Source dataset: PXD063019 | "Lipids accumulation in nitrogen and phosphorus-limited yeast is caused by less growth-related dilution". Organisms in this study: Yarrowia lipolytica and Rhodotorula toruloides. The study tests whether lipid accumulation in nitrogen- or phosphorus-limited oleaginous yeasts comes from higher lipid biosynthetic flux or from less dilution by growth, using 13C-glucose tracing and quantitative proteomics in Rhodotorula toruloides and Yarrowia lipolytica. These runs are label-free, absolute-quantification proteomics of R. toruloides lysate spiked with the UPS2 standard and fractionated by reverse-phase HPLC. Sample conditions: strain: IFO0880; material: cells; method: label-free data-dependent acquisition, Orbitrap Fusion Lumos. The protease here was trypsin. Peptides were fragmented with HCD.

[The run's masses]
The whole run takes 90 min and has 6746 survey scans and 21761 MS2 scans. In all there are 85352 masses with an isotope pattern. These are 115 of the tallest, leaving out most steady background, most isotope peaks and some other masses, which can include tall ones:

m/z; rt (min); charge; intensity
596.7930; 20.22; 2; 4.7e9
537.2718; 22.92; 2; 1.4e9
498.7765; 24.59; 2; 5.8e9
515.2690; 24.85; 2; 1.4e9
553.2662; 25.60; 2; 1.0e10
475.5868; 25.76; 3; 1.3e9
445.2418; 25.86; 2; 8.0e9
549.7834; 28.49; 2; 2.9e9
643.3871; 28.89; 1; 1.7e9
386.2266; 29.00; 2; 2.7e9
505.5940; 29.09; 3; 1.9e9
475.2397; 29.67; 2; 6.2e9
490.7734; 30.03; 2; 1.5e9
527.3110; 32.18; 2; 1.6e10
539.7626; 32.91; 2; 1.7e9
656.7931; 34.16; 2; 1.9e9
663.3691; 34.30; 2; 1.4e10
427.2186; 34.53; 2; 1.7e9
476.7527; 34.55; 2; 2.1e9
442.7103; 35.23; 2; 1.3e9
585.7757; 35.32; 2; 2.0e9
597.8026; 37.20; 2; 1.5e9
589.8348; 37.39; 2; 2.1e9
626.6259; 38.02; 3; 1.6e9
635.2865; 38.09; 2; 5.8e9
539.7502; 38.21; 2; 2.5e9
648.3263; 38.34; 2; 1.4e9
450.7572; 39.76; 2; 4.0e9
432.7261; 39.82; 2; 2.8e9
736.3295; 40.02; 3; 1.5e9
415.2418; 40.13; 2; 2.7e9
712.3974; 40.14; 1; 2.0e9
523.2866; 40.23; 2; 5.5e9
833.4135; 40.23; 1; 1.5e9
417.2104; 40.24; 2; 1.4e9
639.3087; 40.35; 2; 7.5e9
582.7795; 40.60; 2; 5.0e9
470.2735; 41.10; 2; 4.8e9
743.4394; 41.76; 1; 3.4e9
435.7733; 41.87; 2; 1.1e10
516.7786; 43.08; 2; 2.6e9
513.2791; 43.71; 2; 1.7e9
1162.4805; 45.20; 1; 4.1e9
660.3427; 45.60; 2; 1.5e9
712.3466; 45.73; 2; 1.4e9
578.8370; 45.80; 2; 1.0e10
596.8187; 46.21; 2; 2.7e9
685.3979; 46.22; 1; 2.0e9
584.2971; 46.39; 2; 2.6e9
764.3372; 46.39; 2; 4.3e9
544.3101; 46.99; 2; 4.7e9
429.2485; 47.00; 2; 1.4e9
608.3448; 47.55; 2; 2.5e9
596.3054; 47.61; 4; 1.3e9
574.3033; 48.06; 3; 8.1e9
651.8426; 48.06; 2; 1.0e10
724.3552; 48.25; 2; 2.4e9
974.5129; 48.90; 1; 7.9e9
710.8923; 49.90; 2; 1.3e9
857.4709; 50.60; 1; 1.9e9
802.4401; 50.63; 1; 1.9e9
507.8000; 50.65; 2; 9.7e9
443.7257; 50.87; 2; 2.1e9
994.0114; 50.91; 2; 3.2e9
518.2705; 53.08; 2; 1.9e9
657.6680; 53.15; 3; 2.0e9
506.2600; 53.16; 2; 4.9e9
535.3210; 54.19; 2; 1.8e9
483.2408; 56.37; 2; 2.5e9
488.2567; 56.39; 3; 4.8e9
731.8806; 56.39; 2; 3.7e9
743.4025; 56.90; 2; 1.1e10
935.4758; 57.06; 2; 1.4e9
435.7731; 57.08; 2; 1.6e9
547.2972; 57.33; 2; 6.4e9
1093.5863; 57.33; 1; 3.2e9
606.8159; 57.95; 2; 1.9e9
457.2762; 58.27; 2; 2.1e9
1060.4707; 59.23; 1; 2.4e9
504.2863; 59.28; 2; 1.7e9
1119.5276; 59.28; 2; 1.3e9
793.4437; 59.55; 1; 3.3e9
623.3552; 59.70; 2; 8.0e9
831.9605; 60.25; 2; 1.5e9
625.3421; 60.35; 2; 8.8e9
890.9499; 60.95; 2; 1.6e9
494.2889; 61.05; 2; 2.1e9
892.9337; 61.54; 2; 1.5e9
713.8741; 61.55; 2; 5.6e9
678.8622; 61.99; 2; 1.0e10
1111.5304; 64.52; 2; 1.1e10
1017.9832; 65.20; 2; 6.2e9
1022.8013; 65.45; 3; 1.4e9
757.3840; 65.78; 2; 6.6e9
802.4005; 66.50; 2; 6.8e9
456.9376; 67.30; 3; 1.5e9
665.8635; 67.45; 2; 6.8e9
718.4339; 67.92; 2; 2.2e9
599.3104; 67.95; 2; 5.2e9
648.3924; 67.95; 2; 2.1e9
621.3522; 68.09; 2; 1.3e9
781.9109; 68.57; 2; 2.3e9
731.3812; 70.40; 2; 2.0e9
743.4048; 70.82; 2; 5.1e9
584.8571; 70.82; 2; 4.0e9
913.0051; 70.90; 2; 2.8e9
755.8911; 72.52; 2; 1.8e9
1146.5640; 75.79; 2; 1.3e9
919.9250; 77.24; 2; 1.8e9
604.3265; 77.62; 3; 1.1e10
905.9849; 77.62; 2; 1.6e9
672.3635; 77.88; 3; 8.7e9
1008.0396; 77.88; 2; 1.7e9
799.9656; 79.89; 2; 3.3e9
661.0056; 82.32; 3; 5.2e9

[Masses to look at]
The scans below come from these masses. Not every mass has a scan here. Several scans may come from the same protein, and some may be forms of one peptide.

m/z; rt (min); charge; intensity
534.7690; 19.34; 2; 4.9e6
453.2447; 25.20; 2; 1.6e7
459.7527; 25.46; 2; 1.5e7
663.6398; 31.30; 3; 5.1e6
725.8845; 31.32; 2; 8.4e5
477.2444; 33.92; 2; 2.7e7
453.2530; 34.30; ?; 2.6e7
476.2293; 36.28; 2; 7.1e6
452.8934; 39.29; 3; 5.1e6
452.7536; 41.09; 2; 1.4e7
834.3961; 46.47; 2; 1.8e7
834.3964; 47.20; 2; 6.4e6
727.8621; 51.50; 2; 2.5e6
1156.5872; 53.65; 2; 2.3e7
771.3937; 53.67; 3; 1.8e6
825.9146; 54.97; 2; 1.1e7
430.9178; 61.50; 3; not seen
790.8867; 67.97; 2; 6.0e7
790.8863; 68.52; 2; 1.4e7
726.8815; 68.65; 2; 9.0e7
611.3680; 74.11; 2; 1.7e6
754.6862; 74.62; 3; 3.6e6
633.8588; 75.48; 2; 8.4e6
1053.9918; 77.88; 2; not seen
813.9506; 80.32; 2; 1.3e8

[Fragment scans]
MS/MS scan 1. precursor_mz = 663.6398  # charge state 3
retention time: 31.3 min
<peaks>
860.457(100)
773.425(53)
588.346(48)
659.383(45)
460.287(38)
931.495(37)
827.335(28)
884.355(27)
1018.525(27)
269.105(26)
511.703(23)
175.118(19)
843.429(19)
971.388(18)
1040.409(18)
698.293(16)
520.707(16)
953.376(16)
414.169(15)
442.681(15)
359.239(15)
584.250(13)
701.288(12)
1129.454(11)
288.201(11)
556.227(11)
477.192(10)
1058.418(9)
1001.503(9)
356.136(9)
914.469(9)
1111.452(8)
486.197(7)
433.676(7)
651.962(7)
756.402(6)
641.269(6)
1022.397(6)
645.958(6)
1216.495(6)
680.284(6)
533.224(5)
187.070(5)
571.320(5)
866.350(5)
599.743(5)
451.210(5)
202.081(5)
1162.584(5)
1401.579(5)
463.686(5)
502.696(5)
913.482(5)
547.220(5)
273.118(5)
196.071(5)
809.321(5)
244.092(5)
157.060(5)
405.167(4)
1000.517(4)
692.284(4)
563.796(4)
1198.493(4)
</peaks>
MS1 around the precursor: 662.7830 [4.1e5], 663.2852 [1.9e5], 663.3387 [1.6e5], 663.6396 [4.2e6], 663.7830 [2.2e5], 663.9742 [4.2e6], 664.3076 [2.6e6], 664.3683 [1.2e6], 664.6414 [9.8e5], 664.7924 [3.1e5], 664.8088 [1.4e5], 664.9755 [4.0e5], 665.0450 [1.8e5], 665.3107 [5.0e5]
Interpretation: MHSIDGGEGSSASNAQTALR
Confidence in the match: fairly high, 90%
Alternatives: HMSIDGGEGSSASNAQTALR (very low, 10%)
Peak labels for the first candidate: y1+ +R (175.12), y2+ +L (288.20), y3+ +A (359.24), y4+ +T (460.29), y5+ +Q (588.35), y6+ +A (659.38), y7+ +N (773.43), y8+ +S (860.46), y9+ +A (931.50), y10+ +S (1018.53), y12+ +GS (1162.58), b2+ +MH (269.11), b3+ +S (356.14), b5+ +ID (584.25), b6+ +G (641.27), b7+ +G (698.29), b8+ +E (827.34), b8++ (414.17), b9+ +G (884.36), b9++ (442.68), b10+ +S (971.39), b10++ (486.20), b11+ +S (1058.42), b12+ +A (1129.45), b13+ +S (1216.50), b15+ +NA (1401.58), b15++ (701.29), y5-NH3+ (571.32), y7-NH3+ (756.40), y8-NH3+ (843.43), y9-H2O+ (913.48), y9-NH3+ (914.47), y10-H2O+ (1000.52), y10-NH3+ (1001.50), b4-H2O+ (451.21), b7-H2O+ (680.28), b8-H2O+ (809.32), b8-H2O++ (405.17), b9-H2O+ (866.35), b9-H2O++ (433.68), b10-H2O+ (953.38), b10-H2O++ (477.19), b11-H2O+ (1040.41), b11-H2O++ (520.71), b12-H2O+ (1111.45), b12-H2O++ (556.23), b13-H2O++ (599.74), b15-H2O++ (692.28), int(GE) (187.07), int(SN) (202.08), int(GGE) (244.09), int(ASN) (273.12)

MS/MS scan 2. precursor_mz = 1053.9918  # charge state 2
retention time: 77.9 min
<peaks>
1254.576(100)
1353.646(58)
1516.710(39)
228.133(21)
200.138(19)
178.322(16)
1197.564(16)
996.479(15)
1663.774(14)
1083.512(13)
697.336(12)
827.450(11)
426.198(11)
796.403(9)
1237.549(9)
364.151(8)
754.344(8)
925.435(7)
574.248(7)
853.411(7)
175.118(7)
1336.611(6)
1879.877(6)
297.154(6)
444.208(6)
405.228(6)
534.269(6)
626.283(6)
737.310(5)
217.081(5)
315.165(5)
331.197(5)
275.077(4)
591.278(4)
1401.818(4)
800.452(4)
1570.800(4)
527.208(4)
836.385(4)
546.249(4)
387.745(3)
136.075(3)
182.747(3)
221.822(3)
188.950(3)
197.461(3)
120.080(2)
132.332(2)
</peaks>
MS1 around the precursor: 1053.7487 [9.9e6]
Interpretation: NLSEFYVGNSAEVYEVMR
Confidence in the match: high, 99%
Peak labels: y1+ +R (175.12), y3+ +VM (405.23), y4+ +E (534.27), y5+ +Y (697.34), y6+ +V (796.40), y7+ +E (925.44), y8+ +A (996.48), y9+ +S (1083.51), y10+ +N (1197.56), y11+ +G (1254.58), y12+ +V (1353.65), y13+ +Y (1516.71), y14+ +F (1663.77), y16+ +SE (1879.88), b2+ +NL (228.13), b3+ +S (315.17), b4+ +E (444.21), b5+ +F (591.28), b6+ +Y (754.34), b7+ +V (853.41), y11-NH3+ (1237.55), y12-NH3+ (1336.61), b3-H2O+ (297.15), b4-H2O+ (426.20), b5-NH3+ (574.25), b6-NH3+ (737.31), b7-NH3+ (836.39), a2+ (200.14), int(SE) (217.08), int(SEF) (364.15), imm. F (120.08), imm. Y (136.08)

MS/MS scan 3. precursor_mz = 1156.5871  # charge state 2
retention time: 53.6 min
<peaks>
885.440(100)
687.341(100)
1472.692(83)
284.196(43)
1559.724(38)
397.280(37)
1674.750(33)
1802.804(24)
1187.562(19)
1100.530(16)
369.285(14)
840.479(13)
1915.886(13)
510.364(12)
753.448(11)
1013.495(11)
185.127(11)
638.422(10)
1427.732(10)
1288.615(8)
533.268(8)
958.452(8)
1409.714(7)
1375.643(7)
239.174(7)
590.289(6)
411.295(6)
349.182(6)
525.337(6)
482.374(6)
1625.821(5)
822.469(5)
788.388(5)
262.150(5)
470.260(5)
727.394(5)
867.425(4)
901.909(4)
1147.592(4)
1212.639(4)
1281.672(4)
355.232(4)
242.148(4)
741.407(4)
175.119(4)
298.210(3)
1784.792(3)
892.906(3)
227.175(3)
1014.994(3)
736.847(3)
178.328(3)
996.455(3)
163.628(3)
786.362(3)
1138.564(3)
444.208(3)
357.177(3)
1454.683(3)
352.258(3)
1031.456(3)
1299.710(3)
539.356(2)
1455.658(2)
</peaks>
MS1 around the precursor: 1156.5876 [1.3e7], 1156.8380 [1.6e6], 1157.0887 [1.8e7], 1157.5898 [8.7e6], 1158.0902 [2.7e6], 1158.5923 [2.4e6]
Interpretation: IAVILQDSPSTSSQPTPGPSSSR
Confidence in the match: high, 99%
Peak labels: y1+ +R (175.12), y2+ +S (262.15), y3+ +S (349.18), y5+ +PS (533.27), y6+ +G (590.29), y7+ +P (687.34), y8+ +T (788.39), y9+ +P (885.44), y10+ +Q (1013.50), y11+ +S (1100.53), y12+ +S (1187.56), y13+ +T (1288.62), y14+ +S (1375.64), y15+ +P (1472.69), y15++ (736.85), y16+ +S (1559.72), y17+ +D (1674.75), y18+ +Q (1802.80), y18++ (901.91), y19+ +L (1915.89), y19++ (958.45), y20++ +I (1014.99), b2+ +IA (185.13), b3+ +V (284.20), b4+ +I (397.28), b5+ +L (510.36), b6+ +Q (638.42), b7+ +D (753.45), b8+ +S (840.48), b12+ (1212.64), b14+ +SQ (1427.73), b16+ +PT (1625.82), y9-H2O+ (867.43), y15-H2O+ (1454.68), y15-NH3+ (1455.66), y18-H2O+ (1784.79), y18-H2O++ (892.91), b8-H2O+ (822.47), b13-H2O+ (1281.67), b14-H2O+ (1409.71), a4+ (369.29), int(IL) (227.18), int(LQ) (242.15), int(ILQ) (355.23), int(LQD) (357.18), int(LQDS) (444.21), int(ILQD) (470.26)

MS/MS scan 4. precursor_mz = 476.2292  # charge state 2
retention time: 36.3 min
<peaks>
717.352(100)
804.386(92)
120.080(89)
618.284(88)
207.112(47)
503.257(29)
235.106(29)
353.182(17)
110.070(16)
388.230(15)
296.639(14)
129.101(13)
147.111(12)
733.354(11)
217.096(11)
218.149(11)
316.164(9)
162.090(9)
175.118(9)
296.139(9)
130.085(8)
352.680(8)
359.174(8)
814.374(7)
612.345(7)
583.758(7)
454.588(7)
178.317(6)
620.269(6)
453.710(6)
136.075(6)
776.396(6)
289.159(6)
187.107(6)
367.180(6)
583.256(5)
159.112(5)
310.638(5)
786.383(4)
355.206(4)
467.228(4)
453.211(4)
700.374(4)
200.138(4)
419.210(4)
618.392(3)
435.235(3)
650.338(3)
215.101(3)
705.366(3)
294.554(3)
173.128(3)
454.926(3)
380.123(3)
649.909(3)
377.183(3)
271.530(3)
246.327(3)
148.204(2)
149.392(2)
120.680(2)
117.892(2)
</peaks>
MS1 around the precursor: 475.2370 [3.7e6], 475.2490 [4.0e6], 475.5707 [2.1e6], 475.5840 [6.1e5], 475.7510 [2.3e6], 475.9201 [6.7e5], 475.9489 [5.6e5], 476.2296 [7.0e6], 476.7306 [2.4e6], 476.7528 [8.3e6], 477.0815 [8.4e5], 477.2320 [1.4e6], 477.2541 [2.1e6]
Interpretation: FSVDDVNR
Confidence in the match: high, 99%
Peak labels: y1+ +R (175.12), y2+ +N (289.16), y3+ +V (388.23), y4+ +D (503.26), y5+ +D (618.28), y6+ +V (717.35), y6++ (359.17), y7+ +S (804.39), b2+ +FS (235.11), y7-H2O+ (786.38), b2-H2O+ (217.10), b3-H2O+ (316.16), a2+ (207.11), prec-H2O++ (467.23), int(SV-CO) (159.11), int(SV) (187.11), int(VD) (215.10), imm. F (120.08)

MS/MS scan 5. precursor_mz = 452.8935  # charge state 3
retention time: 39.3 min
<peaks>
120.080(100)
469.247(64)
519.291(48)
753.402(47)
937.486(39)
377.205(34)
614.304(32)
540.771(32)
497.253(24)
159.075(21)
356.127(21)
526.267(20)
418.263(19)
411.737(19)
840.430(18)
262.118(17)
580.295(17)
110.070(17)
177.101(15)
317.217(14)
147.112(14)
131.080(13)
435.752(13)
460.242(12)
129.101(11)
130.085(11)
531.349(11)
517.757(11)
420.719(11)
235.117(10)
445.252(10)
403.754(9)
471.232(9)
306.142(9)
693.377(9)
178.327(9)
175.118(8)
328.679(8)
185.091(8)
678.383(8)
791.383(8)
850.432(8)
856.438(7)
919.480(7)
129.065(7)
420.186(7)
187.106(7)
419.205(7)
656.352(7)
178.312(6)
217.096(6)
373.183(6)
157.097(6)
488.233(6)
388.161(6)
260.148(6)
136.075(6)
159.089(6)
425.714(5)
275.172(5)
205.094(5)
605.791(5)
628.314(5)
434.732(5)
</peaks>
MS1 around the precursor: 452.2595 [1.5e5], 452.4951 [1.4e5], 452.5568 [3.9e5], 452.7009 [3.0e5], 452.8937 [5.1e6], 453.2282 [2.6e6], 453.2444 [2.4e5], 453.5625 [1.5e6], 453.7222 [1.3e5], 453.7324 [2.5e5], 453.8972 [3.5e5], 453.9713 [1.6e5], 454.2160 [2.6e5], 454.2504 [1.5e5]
Interpretation: TGFNPSPHPFGAK
Confidence in the match: high, 99%
Peak labels: y1+ +K (147.11), y3+ +GA (275.17), y5+ +PF (519.29), y5++ (260.15), y6+ +H (656.35), y6++ (328.68), y7+ +P (753.40), y7++ (377.21), y8+ +S (840.43), y8++ (420.72), y9+ +P (937.49), y9++ (469.25), y10++ +N (526.27), y12++ +GF (628.31), b2+ +TG (159.08), b3+ +F (306.14), b4+ +N (420.19), b12++ (605.79), y1-H2O+ (129.10), y1-NH3+ (130.09), y9-H2O+ (919.48), y9-H2O++ (460.24), y10-NH3++ (517.76), a2+ (131.08), int(GA) (129.07), int(PS-CO) (157.10), int(PS) (185.09), int(PH) (235.12), int(FN) (262.12), int(PSPH) (419.21), imm. H (110.07), imm. F (120.08)

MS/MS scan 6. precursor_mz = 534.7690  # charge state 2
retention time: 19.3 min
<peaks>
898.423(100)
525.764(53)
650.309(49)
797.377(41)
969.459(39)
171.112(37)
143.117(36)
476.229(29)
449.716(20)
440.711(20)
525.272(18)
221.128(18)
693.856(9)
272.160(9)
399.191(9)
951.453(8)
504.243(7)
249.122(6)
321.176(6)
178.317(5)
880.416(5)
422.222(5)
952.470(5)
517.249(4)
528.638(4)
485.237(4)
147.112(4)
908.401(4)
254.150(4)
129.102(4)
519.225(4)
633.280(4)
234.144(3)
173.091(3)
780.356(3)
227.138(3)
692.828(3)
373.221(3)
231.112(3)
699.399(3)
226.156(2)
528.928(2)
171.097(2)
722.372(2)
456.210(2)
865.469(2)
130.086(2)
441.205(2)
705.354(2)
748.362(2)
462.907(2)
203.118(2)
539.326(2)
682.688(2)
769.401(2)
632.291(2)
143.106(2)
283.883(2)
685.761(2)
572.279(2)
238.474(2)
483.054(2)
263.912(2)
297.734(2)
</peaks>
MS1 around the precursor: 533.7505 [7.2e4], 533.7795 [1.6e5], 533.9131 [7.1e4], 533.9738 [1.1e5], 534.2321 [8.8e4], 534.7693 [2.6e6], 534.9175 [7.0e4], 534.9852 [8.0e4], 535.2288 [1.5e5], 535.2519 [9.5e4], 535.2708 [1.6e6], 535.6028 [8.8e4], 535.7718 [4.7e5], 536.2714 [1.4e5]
Interpretation: VATFNNTSSK
Confidence in the match: high, 99%
Peak labels: y1+ +K (147.11), y2+ +S (234.14), y3+ +S (321.18), y4+ +T (422.22), y6+ +NN (650.31), y7+ +F (797.38), y7++ (399.19), y8+ +T (898.42), y8++ (449.72), y9+ +A (969.46), y9++ (485.24), b2+ +VA (171.11), b3+ +T (272.16), b7+ (748.36), y1-H2O+ (129.10), y1-NH3+ (130.09), y6-NH3+ (633.28), y7-NH3+ (780.36), y8-H2O+ (880.42), y8-H2O++ (440.71), y8-NH3++ (441.21), y9-H2O+ (951.45), y9-H2O++ (476.23), b3-H2O+ (254.15), a2+ (143.12), prec-H2O++ (525.76), int(AT) (173.09), int(TF-CO) (221.13), int(TF-H2O) (231.11), int(TF) (249.12)

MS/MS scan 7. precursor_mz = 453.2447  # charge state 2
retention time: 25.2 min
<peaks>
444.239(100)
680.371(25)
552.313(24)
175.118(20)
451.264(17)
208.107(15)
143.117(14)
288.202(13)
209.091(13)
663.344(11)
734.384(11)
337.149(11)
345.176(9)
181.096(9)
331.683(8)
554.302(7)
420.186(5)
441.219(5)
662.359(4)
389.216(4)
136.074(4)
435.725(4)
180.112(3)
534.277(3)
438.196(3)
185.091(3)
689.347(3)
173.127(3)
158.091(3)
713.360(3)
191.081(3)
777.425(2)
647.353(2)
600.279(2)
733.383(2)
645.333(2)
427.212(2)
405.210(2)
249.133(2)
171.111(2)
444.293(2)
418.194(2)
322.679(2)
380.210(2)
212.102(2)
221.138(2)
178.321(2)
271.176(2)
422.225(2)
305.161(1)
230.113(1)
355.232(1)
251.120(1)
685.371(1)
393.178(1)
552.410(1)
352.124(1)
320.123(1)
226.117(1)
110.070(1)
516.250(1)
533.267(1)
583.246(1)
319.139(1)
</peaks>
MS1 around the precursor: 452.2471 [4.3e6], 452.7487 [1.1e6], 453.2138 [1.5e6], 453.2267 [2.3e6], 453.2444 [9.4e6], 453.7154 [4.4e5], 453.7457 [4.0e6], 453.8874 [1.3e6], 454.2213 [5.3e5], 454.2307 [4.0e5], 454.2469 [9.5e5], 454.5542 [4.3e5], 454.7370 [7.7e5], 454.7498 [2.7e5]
Interpretation: QPQTYLR
Confidence in the match: high, 99%
Peak labels: y1+ +R (175.12), y2+ +L (288.20), y3+ +Y (451.26), y4+ +T (552.31), y5+ +Q (680.37), y6+ +P (777.43), y6++ (389.22), b2+ +QP (226.12), y1-NH3+ (158.09), y2-NH3+ (271.18), y5-H2O+ (662.36), y5-NH3+ (663.34), y5-H2O++ (331.68), y6-H2O++ (380.21), b2-H2O+ (208.11), b2-NH3+ (209.09), b3-NH3+ (337.15), b4-NH3+ (438.20), b5-H2O+ (600.28), b6-H2O+ (713.36), prec-H2O++ (444.24), int(QT-H2O) (212.10), int(QT) (230.11), int(QTY) (393.18), imm. Y (136.07)

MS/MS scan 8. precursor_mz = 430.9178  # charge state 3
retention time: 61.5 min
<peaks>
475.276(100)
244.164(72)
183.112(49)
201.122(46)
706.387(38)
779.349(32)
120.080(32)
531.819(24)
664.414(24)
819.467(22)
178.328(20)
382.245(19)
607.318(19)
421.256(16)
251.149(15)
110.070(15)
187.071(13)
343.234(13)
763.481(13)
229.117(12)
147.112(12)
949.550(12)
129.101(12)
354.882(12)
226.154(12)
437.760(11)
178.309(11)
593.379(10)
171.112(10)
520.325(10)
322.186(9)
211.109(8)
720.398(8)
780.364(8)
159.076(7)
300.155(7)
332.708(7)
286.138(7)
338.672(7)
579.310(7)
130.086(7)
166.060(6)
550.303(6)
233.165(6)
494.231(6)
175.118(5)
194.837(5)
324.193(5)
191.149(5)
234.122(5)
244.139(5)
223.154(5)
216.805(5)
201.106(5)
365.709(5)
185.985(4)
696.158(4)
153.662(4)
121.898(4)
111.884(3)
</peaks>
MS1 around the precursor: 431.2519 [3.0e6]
Interpretation: EVLGEVAHLVPK
Confidence in the match: high, 99%
Peak labels: y1+ +K (147.11), y2+ +P (244.16), y3+ +V (343.23), y5+ +HL (593.38), y6+ +A (664.41), y6++ (332.71), y7+ +V (763.48), y7++ (382.25), y9+ +GE (949.55), y9++ (475.28), y10++ +L (531.82), y10+++ (354.88), b2+ +EV (229.12), y1-H2O+ (129.10), y1-NH3+ (130.09), y2-H2O+ (226.15), y8-H2O++ (437.76), b2-H2O+ (211.11), b3-H2O+ (324.19), a2+ (201.12), int(GE-CO) (159.08), int(LG) (171.11), int(GE) (187.07), int(HL-CO) (223.15), int(HL) (251.15), int(GEV) (286.14), int(LGE) (300.16), int(AHL) (322.19), int(VAHL) (421.26), imm. H (110.07)

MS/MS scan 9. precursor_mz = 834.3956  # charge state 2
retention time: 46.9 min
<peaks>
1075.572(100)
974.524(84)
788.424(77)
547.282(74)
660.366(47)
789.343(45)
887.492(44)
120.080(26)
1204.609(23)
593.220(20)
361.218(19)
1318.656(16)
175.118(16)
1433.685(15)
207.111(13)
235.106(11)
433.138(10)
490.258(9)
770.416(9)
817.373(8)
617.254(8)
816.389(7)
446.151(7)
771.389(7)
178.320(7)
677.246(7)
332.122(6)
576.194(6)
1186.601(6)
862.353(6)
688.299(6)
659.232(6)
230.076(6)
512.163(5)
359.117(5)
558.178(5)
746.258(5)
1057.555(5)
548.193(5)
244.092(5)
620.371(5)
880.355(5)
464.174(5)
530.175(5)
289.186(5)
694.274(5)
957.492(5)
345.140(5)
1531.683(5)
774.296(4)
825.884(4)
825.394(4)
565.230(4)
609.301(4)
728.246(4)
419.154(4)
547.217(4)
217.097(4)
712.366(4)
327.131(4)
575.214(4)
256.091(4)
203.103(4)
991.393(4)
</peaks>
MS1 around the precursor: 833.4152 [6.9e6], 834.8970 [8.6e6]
Interpretation: FSDNETSVQIGESVR
Confidence in the match: high, 99%
Peak labels: y1+ +R (175.12), y3+ +SV (361.22), y4+ +E (490.26), y5+ +G (547.28), y6+ +I (660.37), y7+ +Q (788.42), y8+ +V (887.49), y9+ +S (974.52), y10+ +T (1075.57), y11+ +E (1204.61), y12+ +N (1318.66), y13+ +D (1433.69), b2+ +FS (235.11), b4+ +DN (464.17), b5+ +E (593.22), b6+ +T (694.27), b8+ +SV (880.36), y7-H2O+ (770.42), y7-NH3+ (771.39), y9-NH3+ (957.49), y10-H2O+ (1057.56), y11-H2O+ (1186.60), b2-H2O+ (217.10), b3-H2O+ (332.12), b5-H2O+ (575.21), b5-NH3+ (576.19), b6-NH3+ (677.25), b8-H2O+ (862.35), b9-NH3+ (991.39), a2+ (207.11), prec-H2O++ (825.39), prec-NH3++ (825.88), int(DN) (230.08), int(NE) (244.09), int(NET-H2O) (327.13), int(NET) (345.14), int(DNE) (359.12), int(SDNE) (446.15), imm. F (120.08)

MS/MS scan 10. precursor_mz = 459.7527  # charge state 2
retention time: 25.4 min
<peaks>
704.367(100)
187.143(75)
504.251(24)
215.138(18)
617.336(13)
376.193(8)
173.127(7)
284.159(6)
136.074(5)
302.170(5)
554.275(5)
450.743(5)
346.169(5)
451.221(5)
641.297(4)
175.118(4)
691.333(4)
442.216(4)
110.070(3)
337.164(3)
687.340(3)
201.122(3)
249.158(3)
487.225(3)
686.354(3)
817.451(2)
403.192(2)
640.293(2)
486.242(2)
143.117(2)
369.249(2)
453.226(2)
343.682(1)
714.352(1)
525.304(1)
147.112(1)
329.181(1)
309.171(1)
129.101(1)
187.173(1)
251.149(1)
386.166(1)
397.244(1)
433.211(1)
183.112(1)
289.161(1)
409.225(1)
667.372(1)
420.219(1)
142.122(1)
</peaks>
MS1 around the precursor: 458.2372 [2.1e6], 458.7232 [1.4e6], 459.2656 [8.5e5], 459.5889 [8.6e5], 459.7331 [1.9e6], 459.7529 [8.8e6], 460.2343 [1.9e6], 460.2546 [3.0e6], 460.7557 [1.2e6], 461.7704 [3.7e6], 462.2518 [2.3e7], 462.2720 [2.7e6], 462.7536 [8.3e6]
Interpretation: TLSIQSNR
Confidence in the match: high, 99%
Peak labels: y1+ +R (175.12), y2+ +N (289.16), y3+ +S (376.19), y4+ +Q (504.25), y5+ +I (617.34), y5++ (309.17), y6+ +S (704.37), y7+ +L (817.45), y7++ (409.23), b2+ +TL (215.14), b3+ +S (302.17), y4-H2O+ (486.24), y4-NH3+ (487.23), y6-H2O+ (686.35), y6-NH3+ (687.34), y6-H2O++ (343.68), b3-H2O+ (284.16), b4-H2O+ (397.24), b5-H2O+ (525.30), a2+ (187.14), prec-H2O++ (450.74), int(LS-CO) (173.13), int(LS-H2O) (183.11), int(LS) (201.12), int(SIQ) (329.18)

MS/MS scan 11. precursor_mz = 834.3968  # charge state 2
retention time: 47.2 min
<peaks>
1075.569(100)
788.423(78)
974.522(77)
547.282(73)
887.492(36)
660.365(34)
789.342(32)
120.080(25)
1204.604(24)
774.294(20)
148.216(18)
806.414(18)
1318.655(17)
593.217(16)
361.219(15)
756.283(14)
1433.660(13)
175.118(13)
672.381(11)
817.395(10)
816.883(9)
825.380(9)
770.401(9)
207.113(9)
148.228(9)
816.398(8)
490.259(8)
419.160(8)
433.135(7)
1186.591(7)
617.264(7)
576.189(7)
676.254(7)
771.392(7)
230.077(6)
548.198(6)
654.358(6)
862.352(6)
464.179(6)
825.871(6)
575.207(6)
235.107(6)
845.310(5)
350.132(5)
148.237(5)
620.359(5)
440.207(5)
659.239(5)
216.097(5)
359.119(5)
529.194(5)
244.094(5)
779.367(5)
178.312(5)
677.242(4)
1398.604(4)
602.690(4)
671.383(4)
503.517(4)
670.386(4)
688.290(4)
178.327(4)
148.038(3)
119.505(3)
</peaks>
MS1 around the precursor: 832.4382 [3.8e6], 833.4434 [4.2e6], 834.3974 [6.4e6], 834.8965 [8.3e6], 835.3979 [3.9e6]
Same precursor as scan 9 and at about the same time. The peaks in common include that scan's y5+, y6+, y7+, y8+, y9+, y10+, y11+ and y12+.
Interpretation: FSDNETSVQIGESVR
Confidence in the match: high, 99%
Peak labels: y1+ +R (175.12), y3+ +SV (361.22), y4+ +E (490.26), y5+ +G (547.28), y6+ +I (660.37), y7+ +Q (788.42), y8+ +V (887.49), y9+ +S (974.52), y10+ +T (1075.57), y11+ +E (1204.60), y12+ +N (1318.66), b2+ +FS (235.11), b3+ +D (350.13), b4+ +N (464.18), b5+ +E (593.22), y7-NH3+ (771.39), y11-H2O+ (1186.59), b5-H2O+ (575.21), b5-NH3+ (576.19), b6-H2O+ (676.25), b6-NH3+ (677.24), b8-H2O+ (862.35), a2+ (207.11), prec-H2O++ (825.38), int(NE-CO) (216.10), int(DN) (230.08), int(NE) (244.09), int(DNE) (359.12), imm. F (120.08)

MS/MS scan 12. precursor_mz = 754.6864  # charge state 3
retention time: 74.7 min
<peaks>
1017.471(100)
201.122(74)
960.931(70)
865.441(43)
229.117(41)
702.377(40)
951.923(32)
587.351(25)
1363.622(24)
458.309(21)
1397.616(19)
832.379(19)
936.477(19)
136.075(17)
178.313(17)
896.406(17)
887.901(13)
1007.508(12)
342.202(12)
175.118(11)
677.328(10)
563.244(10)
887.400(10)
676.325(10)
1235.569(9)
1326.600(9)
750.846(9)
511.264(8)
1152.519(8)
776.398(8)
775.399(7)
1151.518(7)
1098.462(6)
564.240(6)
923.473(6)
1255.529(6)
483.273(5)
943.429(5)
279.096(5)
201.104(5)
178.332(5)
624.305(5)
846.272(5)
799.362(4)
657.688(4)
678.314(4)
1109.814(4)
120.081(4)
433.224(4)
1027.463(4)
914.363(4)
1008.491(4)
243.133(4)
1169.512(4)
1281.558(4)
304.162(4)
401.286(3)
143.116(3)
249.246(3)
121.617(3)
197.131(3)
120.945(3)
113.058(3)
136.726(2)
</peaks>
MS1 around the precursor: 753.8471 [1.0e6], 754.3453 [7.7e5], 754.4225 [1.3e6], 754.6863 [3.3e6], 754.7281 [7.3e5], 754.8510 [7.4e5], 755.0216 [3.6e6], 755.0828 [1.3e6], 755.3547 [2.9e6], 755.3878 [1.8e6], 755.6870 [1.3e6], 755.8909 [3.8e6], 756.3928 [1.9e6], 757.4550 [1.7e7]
Interpretation: DLLEQYHGAC[+125.0477]AAYDEGLIR
Confidence in the match: high, 99%
Peak labels: y1+ +R (175.12), y3+ +LI (401.29), y4+ +G (458.31), y5+ +E (587.35), y6+ +D (702.38), y7+ +Y (865.44), y7++ (433.22), y8+ +A (936.48), y9+ +A (1007.51), y10+ +C[+125.0477] (1235.57), y12+ +GA (1363.62), y13++ +H (750.85), y14++ +Y (832.38), y15++ +Q (896.41), y16++ +E (960.93), y17++ +L (1017.47), b2+ +DL (229.12), b3+ +L (342.20), b10+ (1255.53), b12+ +AA (1397.62), y15-H2O++ (887.40), y15-NH3++ (887.90), y16-H2O++ (951.92), a2+ (201.12), int(LE) (243.13), int(YD) (279.10), imm. Y (136.08)

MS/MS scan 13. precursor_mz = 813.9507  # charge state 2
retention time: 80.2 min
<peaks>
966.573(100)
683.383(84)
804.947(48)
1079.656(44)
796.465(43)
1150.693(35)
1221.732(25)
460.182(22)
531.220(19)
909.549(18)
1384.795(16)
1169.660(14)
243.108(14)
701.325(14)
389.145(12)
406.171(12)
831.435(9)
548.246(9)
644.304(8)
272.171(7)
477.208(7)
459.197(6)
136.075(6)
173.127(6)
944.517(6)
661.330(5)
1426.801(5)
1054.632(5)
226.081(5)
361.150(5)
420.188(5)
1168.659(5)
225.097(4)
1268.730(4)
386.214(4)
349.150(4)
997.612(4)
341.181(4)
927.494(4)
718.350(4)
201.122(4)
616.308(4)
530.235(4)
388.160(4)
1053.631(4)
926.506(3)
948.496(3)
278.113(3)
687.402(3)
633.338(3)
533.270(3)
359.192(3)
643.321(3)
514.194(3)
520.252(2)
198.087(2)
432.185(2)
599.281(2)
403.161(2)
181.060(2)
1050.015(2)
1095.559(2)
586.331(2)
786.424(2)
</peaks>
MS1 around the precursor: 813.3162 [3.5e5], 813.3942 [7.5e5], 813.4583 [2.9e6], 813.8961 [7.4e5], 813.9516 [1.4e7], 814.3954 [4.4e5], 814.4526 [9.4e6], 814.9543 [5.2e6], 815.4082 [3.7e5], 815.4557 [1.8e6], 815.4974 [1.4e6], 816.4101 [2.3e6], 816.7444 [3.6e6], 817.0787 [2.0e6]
Interpretation: QNYAALGLLPSLNPR
Confidence in the match: high, 99%
Peak labels: y2+ +PR (272.17), y3+ +N (386.21), y5+ +SL (586.33), y6+ +P (683.38), y7+ +L (796.47), y8+ +L (909.55), y9+ +G (966.57), y10+ +L (1079.66), y11+ +A (1150.69), y12+ +A (1221.73), y13+ +Y (1384.80), b2+ +QN (243.11), b3+ +Y (406.17), b4+ +A (477.21), b5+ +A (548.25), b6+ +L (661.33), b7+ +G (718.35), b8+ +L (831.44), b9+ +L (944.52), b2-H2O+ (225.10), b2-NH3+ (226.08), b3-H2O+ (388.16), b3-NH3+ (389.15), b4-H2O+ (459.20), b4-NH3+ (460.18), b5-H2O+ (530.24), b5-NH3+ (531.22), b6-H2O+ (643.32), b6-NH3+ (644.30), b7-NH3+ (701.33), b9-H2O+ (926.51), b9-NH3+ (927.49), a5+ (520.25), a6+ (633.34), prec-H2O++ (804.95), int(SL-CO) (173.13), int(SL) (201.12), int(NY) (278.11), int(NYA) (349.15), int(NYAA) (420.19), imm. Y (136.08)

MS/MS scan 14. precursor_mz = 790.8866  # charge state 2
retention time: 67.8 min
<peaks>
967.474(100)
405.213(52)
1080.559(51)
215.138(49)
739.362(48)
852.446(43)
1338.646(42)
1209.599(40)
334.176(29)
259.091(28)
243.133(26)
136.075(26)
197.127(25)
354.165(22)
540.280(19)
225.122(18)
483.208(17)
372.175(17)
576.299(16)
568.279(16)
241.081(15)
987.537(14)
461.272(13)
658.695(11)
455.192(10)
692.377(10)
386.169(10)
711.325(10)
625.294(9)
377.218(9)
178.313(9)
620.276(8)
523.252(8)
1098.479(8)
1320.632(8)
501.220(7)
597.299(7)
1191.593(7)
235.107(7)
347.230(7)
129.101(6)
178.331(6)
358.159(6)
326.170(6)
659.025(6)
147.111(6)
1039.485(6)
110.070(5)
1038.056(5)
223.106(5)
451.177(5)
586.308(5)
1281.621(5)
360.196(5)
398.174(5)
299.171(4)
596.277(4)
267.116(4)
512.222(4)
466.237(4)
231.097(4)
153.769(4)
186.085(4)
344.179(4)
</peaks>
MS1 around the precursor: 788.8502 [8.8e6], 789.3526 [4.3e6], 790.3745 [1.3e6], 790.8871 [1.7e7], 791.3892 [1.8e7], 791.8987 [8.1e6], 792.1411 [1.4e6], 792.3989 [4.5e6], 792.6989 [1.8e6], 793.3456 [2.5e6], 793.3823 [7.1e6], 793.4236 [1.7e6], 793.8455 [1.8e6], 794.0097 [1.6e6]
Interpretation: ELEELDLYDNSLK
Confidence in the match: high, 99%
Peak labels: y1+ +K (147.11), y3+ +SL (347.23), y4+ +N (461.27), y5+ +D (576.30), y6+ +Y (739.36), y7+ +L (852.45), y8+ +D (967.47), y9+ +L (1080.56), y10+ +E (1209.60), y11+ +E (1338.65), b2+ +EL (243.13), b3+ +E (372.18), b4+ +E (501.22), y1-H2O+ (129.10), y10-H2O+ (1191.59), y11-H2O+ (1320.63), b2-H2O+ (225.12), b3-H2O+ (354.17), b4-H2O+ (483.21), b6-H2O+ (711.33), a2+ (215.14), a3+ (344.18), int(EE-CO) (231.10), int(EE-H2O) (241.08), int(EE) (259.09), int(ELD) (358.16), imm. Y (136.08)

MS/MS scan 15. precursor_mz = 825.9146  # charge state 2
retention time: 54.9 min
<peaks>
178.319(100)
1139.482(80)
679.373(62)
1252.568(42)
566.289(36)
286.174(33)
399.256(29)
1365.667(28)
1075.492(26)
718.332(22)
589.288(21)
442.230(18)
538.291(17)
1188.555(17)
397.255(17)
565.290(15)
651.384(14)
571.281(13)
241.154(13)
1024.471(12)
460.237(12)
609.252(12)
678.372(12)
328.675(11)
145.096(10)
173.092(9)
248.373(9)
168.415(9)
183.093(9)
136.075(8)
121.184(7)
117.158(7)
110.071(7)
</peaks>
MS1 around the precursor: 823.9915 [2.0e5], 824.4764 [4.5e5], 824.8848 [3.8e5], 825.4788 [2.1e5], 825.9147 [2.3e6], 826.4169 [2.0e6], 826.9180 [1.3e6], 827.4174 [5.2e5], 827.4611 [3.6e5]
Interpretation: TAILIDDM[+15.9949]ADTGGTIK
Confidence in the match: fairly high, 90%
Peak labels: y10+ (1024.47), y11+ +D (1139.48), y12+ +I (1252.57), y13+ +L (1365.67), b2+ +TA (173.09), b3+ +I (286.17), b4+ +L (399.26), b10+ (1075.49), a2+ (145.10)

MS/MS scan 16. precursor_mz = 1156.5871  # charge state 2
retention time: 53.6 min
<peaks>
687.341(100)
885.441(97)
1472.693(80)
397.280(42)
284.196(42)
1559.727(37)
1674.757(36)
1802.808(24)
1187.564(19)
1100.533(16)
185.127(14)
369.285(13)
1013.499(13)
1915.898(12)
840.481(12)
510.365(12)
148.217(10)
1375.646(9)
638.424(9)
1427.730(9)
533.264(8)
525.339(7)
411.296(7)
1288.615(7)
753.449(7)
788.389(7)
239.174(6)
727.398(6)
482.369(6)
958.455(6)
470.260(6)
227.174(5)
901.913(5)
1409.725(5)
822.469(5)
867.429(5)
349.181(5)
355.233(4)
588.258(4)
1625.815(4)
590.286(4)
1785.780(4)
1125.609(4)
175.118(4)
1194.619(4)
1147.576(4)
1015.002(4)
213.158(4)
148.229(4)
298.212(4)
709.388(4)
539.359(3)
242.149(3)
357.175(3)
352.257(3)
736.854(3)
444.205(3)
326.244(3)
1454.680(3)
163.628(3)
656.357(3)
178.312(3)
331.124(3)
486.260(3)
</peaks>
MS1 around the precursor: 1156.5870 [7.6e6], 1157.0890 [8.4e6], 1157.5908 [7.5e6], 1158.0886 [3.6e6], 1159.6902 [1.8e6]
The same precursor as scan 3 and at about the same time. Shared peaks include that scan's y15++, y16+, y17+, y18+, y18++, y19+, y19++ and y20++.
Interpretation: IAVILQDSPSTSSQPTPGPSSSR
Confidence in the match: high, 99%
Peak labels: y1+ +R (175.12), y3+ +SS (349.18), y5+ +PS (533.26), y6+ +G (590.29), y7+ +P (687.34), y8+ +T (788.39), y9+ +P (885.44), y10+ +Q (1013.50), y11+ +S (1100.53), y12+ +S (1187.56), y13+ +T (1288.62), y14+ +S (1375.65), y15+ +P (1472.69), y15++ (736.85), y16+ +S (1559.73), y17+ +D (1674.76), y18+ +Q (1802.81), y18++ (901.91), y19+ +L (1915.90), y19++ (958.46), y20++ +I (1015.00), b2+ +IA (185.13), b3+ +V (284.20), b4+ +I (397.28), b5+ +L (510.37), b6+ +Q (638.42), b7+ +D (753.45), b8+ +S (840.48), b11+ +PST (1125.61), b14+ +SSQ (1427.73), b16+ +PT (1625.82), y9-H2O+ (867.43), y15-H2O+ (1454.68), y18-NH3+ (1785.78), b8-H2O+ (822.47), b12-H2O+ (1194.62), b14-H2O+ (1409.73), a4+ (369.29), a5+ (482.37), prec-H2O++ (1147.58), int(VI) (213.16), int(IL) (227.17), int(LQ) (242.15), int(VIL) (326.24), int(QDS) (331.12), int(ILQ) (355.23), int(LQD) (357.18), int(LQDS) (444.21), int(ILQD) (470.26), int(PSTSSQ) (588.26)

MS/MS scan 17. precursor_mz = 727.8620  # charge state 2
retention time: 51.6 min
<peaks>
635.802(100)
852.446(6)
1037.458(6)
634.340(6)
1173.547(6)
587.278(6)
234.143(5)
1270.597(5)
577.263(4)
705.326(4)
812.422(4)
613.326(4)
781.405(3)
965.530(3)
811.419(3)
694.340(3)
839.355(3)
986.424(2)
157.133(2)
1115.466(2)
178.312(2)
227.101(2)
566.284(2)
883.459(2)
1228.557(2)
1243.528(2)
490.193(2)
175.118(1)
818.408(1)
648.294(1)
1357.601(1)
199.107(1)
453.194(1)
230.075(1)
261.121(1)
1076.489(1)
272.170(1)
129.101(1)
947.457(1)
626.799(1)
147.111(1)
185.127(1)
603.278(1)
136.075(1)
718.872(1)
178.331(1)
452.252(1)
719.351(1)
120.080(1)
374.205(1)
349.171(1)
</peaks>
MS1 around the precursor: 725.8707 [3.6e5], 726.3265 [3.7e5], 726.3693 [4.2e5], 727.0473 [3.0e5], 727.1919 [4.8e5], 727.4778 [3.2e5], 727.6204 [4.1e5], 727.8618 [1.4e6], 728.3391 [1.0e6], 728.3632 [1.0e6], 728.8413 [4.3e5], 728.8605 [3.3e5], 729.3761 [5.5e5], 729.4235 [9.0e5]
Interpretation: ALPPEEIGAPMDSK
Confidence in the match: high, 99%
Peak labels: y1+ +K (147.11), y2+ +S (234.14), y3+ +D (349.17), y5+ +PM (577.26), y6+ +A (648.29), y7+ +G (705.33), y8+ +I (818.41), y9+ +E (947.46), y10+ +E (1076.49), y11+ +P (1173.55), y11++ (587.28), y12+ +P (1270.60), y12++ (635.80), b2+ +AL (185.13), y1-H2O+ (129.10), y12-H2O++ (626.80), a2+ (157.13), prec-H2O++ (718.87), prec-NH3++ (719.35), int(PE-CO) (199.11), int(PE) (227.10), int(PPEE) (453.19), int(PPEEI) (566.28)

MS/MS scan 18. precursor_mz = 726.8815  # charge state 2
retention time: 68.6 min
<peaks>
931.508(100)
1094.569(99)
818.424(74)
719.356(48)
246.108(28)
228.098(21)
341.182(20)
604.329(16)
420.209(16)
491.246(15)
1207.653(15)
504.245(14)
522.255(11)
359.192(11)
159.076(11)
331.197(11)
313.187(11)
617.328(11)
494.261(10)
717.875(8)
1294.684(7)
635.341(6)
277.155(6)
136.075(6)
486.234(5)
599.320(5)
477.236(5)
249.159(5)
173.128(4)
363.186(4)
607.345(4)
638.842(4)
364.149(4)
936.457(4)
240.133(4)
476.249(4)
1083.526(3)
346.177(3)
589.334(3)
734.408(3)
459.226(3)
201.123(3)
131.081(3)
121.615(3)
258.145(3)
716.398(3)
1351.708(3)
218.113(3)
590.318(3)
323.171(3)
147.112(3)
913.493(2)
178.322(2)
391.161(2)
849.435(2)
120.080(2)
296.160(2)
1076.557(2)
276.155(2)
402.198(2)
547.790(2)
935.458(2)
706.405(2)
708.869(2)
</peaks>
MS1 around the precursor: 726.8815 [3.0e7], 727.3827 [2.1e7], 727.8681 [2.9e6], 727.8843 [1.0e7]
Interpretation: TGSLYLVDLAGSEK
Confidence in the match: high, 99%
Peak labels: y1+ +K (147.11), y2+ +E (276.16), y3+ +S (363.19), y4+ +G (420.21), y5+ +A (491.25), y6+ +L (604.33), y7+ +D (719.36), y8+ +V (818.42), y9+ +L (931.51), y10+ +Y (1094.57), y10++ (547.79), y11+ +L (1207.65), y12+ +S (1294.68), y13+ +G (1351.71), b2+ +TG (159.08), b3+ +S (246.11), b4+ +L (359.19), b5+ +Y (522.26), b6+ +L (635.34), b7+ +V (734.41), b8+ +D (849.44), y2-H2O+ (258.15), y4-H2O+ (402.20), y9-H2O+ (913.49), y10-H2O+ (1076.56), y12-H2O++ (638.84), b3-H2O+ (228.10), b4-H2O+ (341.18), b5-H2O+ (504.25), b6-H2O+ (617.33), b7-H2O+ (716.40), a2+ (131.08), a3+ (218.11), a4+ (331.20), a5+ (494.26), a6+ (607.35), prec-H2O++ (717.88), int(SL-CO) (173.13), int(SL) (201.12), int(LY-CO) (249.16), int(LY) (277.16), imm. Y (136.08)

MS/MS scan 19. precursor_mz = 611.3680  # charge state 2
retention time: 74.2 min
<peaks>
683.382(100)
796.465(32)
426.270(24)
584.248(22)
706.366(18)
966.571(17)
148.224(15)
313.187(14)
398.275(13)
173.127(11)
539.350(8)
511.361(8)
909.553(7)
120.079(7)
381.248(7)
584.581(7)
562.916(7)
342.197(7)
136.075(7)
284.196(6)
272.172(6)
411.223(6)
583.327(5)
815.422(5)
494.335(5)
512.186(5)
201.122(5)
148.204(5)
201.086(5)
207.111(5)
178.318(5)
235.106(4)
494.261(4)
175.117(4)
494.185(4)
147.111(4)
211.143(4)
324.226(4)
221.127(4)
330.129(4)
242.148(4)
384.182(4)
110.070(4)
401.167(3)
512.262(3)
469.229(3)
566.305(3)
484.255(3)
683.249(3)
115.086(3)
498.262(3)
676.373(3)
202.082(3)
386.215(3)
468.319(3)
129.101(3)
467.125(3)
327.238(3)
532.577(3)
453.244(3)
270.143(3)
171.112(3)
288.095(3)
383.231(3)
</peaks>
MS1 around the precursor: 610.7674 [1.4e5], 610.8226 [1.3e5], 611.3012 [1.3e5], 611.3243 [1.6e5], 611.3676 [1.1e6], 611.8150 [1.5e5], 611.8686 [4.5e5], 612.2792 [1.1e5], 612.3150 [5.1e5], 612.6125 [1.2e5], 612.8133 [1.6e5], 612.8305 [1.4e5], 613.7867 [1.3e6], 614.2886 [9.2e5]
Compared with scan 13, this peptide measures about 405.17 Da lighter. Shared peaks include that scan's y2+, y3+, y6+, y7+, y8+ and y9+. Shifted by that mass: scan 13's b7+ to 313.19 (b4+ here), b8+ to 426.27 (b5+ here), b9+ to 539.35 (b6+ here).
Interpretation: AALGLLPSLNPR
Confidence in the match: high, 99%
Peak labels: y1+ +R (175.12), y2+ +P (272.17), y3+ +N (386.22), y6+ +PSL (683.38), y6++ (342.20), y7+ +L (796.47), y8+ +L (909.55), y9+ +G (966.57), b4+ (313.19), b5+ +L (426.27), b6+ +L (539.35), a2+ (115.09), a5+ (398.28), a6+ (511.36), int(LG) (171.11), int(SL-CO) (173.13), int(SL) (201.12), int(LP) (211.14), int(ALG) (242.15), int(LGL) (284.20), int(LLP) (324.23), int(GLLP) (381.25)

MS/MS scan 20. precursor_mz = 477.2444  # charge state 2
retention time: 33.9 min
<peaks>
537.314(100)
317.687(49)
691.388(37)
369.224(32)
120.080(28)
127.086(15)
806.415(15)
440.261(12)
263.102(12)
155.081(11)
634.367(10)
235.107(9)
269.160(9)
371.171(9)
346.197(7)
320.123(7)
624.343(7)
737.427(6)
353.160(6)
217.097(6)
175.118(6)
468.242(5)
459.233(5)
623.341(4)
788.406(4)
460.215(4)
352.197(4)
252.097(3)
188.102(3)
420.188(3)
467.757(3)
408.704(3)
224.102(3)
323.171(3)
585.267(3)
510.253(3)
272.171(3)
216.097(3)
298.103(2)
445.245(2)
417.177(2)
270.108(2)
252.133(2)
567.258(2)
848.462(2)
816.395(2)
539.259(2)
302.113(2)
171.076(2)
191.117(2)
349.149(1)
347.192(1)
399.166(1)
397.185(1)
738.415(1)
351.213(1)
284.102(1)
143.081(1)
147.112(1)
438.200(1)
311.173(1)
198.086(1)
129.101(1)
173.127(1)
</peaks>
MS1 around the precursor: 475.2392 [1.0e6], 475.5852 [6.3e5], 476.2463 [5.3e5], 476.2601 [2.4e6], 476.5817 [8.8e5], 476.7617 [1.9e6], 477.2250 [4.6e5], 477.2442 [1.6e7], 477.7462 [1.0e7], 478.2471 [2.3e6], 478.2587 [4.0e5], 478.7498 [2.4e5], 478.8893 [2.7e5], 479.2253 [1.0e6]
Interpretation: FDGPPAPPR
Confidence in the match: high, 99%
Peak labels: y1+ +R (175.12), y2+ +P (272.17), y3+ +P (369.22), y4+ +A (440.26), y5+ +P (537.31), y5++ (269.16), y6+ +P (634.37), y6++ (317.69), y7+ +G (691.39), y7++ (346.20), y8+ +D (806.42), b2+ +FD (263.10), b3+ +G (320.12), b4+ +P (417.18), b6+ +PA (585.27), y3-H2O+ (351.21), y3-NH3+ (352.20), y8-H2O+ (788.41), b3-H2O+ (302.11), b4-H2O+ (399.17), b6-H2O+ (567.26), a2+ (235.11), prec-H2O++ (468.24), int(GP-CO) (127.09), int(GP) (155.08), int(GPP) (252.13), int(DGP) (270.11), int(GPPA) (323.17), imm. F (120.08)

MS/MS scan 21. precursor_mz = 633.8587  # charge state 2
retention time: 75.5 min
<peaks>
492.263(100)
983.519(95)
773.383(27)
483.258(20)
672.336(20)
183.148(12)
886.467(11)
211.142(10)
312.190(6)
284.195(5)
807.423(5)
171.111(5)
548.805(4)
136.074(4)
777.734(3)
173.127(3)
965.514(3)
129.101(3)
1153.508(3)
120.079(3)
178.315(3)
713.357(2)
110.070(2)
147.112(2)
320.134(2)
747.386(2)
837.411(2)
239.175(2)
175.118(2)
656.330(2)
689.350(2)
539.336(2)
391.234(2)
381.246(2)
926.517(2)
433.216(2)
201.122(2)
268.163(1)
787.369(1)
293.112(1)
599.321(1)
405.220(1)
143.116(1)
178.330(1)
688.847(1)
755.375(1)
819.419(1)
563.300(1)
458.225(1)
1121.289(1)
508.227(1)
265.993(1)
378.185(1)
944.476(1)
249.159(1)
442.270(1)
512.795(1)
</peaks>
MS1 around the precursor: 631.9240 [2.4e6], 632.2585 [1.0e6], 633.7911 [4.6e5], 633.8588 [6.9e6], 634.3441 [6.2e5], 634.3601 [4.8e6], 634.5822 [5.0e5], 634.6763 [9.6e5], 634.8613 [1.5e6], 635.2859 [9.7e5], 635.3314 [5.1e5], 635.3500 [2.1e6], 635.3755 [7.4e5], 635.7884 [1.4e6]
Interpretation: LGIPLTPC[+125.0477]TVK
Confidence in the match: high, 99%
Peak labels: y1+ +K (147.11), y5+ (672.34), y6+ +T (773.38), y7+ +L (886.47), y8+ +P (983.52), y8++ (492.26), y9++ +I (548.81), b2+ +LG (171.11), b3+ +I (284.20), b4+ +P (381.25), y1-H2O+ (129.10), y6-H2O+ (755.38), y8-H2O+ (965.51), y8-H2O++ (483.26), a2+ (143.12), int(TV-CO) (173.13), int(IP-CO) (183.15), int(TV) (201.12), int(IP) (211.14), int(GIP) (268.16), int(PLT) (312.19)

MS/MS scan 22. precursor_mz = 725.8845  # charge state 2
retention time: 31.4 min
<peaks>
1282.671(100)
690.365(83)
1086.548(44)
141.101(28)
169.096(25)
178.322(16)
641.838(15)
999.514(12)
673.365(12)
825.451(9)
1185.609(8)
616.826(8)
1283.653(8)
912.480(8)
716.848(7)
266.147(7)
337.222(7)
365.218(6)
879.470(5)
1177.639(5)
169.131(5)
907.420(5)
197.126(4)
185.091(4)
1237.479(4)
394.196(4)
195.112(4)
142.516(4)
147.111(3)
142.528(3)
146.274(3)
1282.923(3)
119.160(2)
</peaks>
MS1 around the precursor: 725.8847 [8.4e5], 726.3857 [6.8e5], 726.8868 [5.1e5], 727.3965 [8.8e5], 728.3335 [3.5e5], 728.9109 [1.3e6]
Interpretation: APPVSSSPRPAGQIS
Confidence in the match: high, 99%
Peak labels: y8+ (825.45), y9+ +S (912.48), y10+ +S (999.51), y11+ +S (1086.55), y12+ +V (1185.61), y13+ +P (1282.67), y13++ (641.84), y14++ +P (690.37), b2+ +AP (169.10), b3+ +P (266.15), b4+ +V (365.22), b9+ (879.47), b13++ (616.83), b14++ +I (673.37), a2+ (141.10), a4+ (337.22), int(PV-CO) (169.13), int(SP) (185.09), int(PP) (195.11), int(PV) (197.13)

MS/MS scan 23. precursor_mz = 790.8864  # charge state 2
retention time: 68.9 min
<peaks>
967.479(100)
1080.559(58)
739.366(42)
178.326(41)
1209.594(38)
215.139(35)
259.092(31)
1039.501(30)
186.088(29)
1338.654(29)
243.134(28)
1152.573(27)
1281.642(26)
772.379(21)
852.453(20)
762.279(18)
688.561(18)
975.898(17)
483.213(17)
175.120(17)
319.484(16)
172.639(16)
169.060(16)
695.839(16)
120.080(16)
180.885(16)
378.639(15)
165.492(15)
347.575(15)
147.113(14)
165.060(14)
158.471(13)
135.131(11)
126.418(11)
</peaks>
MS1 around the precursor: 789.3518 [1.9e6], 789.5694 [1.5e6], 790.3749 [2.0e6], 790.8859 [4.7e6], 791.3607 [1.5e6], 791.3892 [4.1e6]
Same precursor as scan 14. Shared peaks include that scan's b2+, y1+, y6+, y7+, y8+, y9+, y10+ and y11+.
Interpretation: ELEELDLYDNSLK
Confidence in the match: high, 99%
Peak labels: y1+ +K (147.11), y6+ (739.37), y7+ +L (852.45), y8+ +D (967.48), y9+ +L (1080.56), y10+ +E (1209.59), y11+ +E (1338.65), b2+ +EL (243.13), b4-H2O+ (483.21), a2+ (215.14), int(EE) (259.09)

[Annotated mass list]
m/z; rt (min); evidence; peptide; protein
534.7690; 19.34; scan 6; VATFNNTSSK; Transcription initiation factor IIF subunit beta (A0A2T0A2F2)
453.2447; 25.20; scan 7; QPQTYLR; Transcription initiation factor IIF subunit beta (A0A2T0A2F2)
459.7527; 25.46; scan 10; TLSIQSNR; Protein phosphatase 1 regulatory subunit 7 (A0A0K3CIQ9)
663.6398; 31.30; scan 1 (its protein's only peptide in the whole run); MHSIDGGEGSSASNAQTALR; BY PROTMAP: gi|647403152|emb|CDR49310.1| RHTO0S25e00980g1_1 [Rhodosporidium toruloides] (A0A0K3CHP5) (rests on one peptide)
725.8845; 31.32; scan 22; APPVSSSPRPAGQIS; BY PROTMAP: gi|472586229|gb|EMS23757.1| regulatory protein Ral2 [Rhodosporidium toruloides NP11] gi|647397685|emb|CDR40921.1| RHTO0S05e08900g1_1 [Rhodosporidium toruloides] (A0A0K3CNZ8)
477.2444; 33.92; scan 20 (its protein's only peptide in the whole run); FDGPPAPPR; BY PROTMAP: gi|647398784|emb|CDR43018.1| RHTO0S07e06656g1_1 [Rhodosporidium toruloides] (A0A0K3CHK0) (rests on one peptide)
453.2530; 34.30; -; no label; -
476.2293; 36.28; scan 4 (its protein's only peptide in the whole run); FSVDDVNR; Short-chain dehydrogenase/reductase 3 (A0A2S9ZW37) (rests on one peptide)
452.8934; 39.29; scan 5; TGFNPSPHPFGAK; ribose-phosphate diphosphokinase (A0A061AWN5)
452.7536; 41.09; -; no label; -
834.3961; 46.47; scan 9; FSDNETSVQIGESVR; ribose-phosphate diphosphokinase (A0A061AWN5)
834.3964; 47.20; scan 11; FSDNETSVQIGESVR; ribose-phosphate diphosphokinase (A0A061AWN5)
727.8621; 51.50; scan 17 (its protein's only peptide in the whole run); ALPPEEIGAPMDSK; [RNA-polymerase]-subunit kinase (A0A061ARY4) (rests on one peptide)
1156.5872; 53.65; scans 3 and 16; IAVILQDSPSTSSQPTPGPSSSR; Transcription initiation factor IIF subunit beta (A0A2T0A2F2)
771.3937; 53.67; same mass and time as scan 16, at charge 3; IAVILQDSPSTSSQPTPGPSSSR; Transcription initiation factor IIF subunit beta (A0A2T0A2F2)
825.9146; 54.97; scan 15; TAILIDDM[+15.9949]ADTGGTIK; ribose-phosphate diphosphokinase (A0A061AWN5)
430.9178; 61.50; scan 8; EVLGEVAHLVPK; Transcription initiation factor IIF subunit beta (A0A2T0A2F2)
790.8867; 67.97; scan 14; ELEELDLYDNSLK; Protein phosphatase 1 regulatory subunit 7 (A0A0K3CIQ9)
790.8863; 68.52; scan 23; ELEELDLYDNSLK; Protein phosphatase 1 regulatory subunit 7 (A0A0K3CIQ9)
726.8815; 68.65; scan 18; TGSLYLVDLAGSEK; Kinesin-like protein (A0A0K3C9B0)
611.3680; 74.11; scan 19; AALGLLPSLNPR; Nucleolar protein 16 (A0A0K3CCA9)
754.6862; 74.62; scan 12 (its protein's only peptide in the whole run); DLLEQYHGAC[+125.0477]AAYDEGLIR; Ubiquinol-cytochrome c chaperone domain-containing protein (A0A2T0AFE4) (rests on one peptide)
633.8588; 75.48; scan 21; LGIPLTPC[+125.0477]TVK; ribose-phosphate diphosphokinase (A0A061AWN5)
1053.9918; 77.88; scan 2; NLSEFYVGNSAEVYEVMR; Kinesin-like protein (A0A0K3C9B0)
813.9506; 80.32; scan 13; QNYAALGLLPSLNPR; Nucleolar protein 16 (A0A0K3CCA9)

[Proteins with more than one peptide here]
- Scans 2 and 18: 2 peptides of Kinesin-like protein (FGENESH: predicted gene_3.616, A0A0K3C9B0). These scans cover residues 177-194 and 234-247 of its 951 residues.
- Scans 3, 6, 7, 8 and 16: 4 peptides of Transcription initiation factor IIF subunit beta (AAT19DRAFT_9510, A0A2T0A2F2). These scans cover residues 93-115, 245-254 and 299-317 of its 401 residues.
- Scans 5, 9, 11, 15 and 21: 4 peptides of ribose-phosphate diphosphokinase (RHTO0S_04e01794g, A0A061AWN5). These scans cover residues 26-36, 38-52, 61-73 and 275-290 of its 375 residues.
- Scans 10, 14 and 23: 2 peptides of Protein phosphatase 1 regulatory subunit 7 (FGENESH: predicted gene_8.81, A0A0K3CIQ9). These scans cover residues 229-241 and 350-357 of its 480 residues.
- Scans 13 and 19: 2 peptides of Nucleolar protein 16 (FGENESH: predicted gene_4.180, A0A0K3CCA9). These scans cover residues 50-64 of its 313 residues.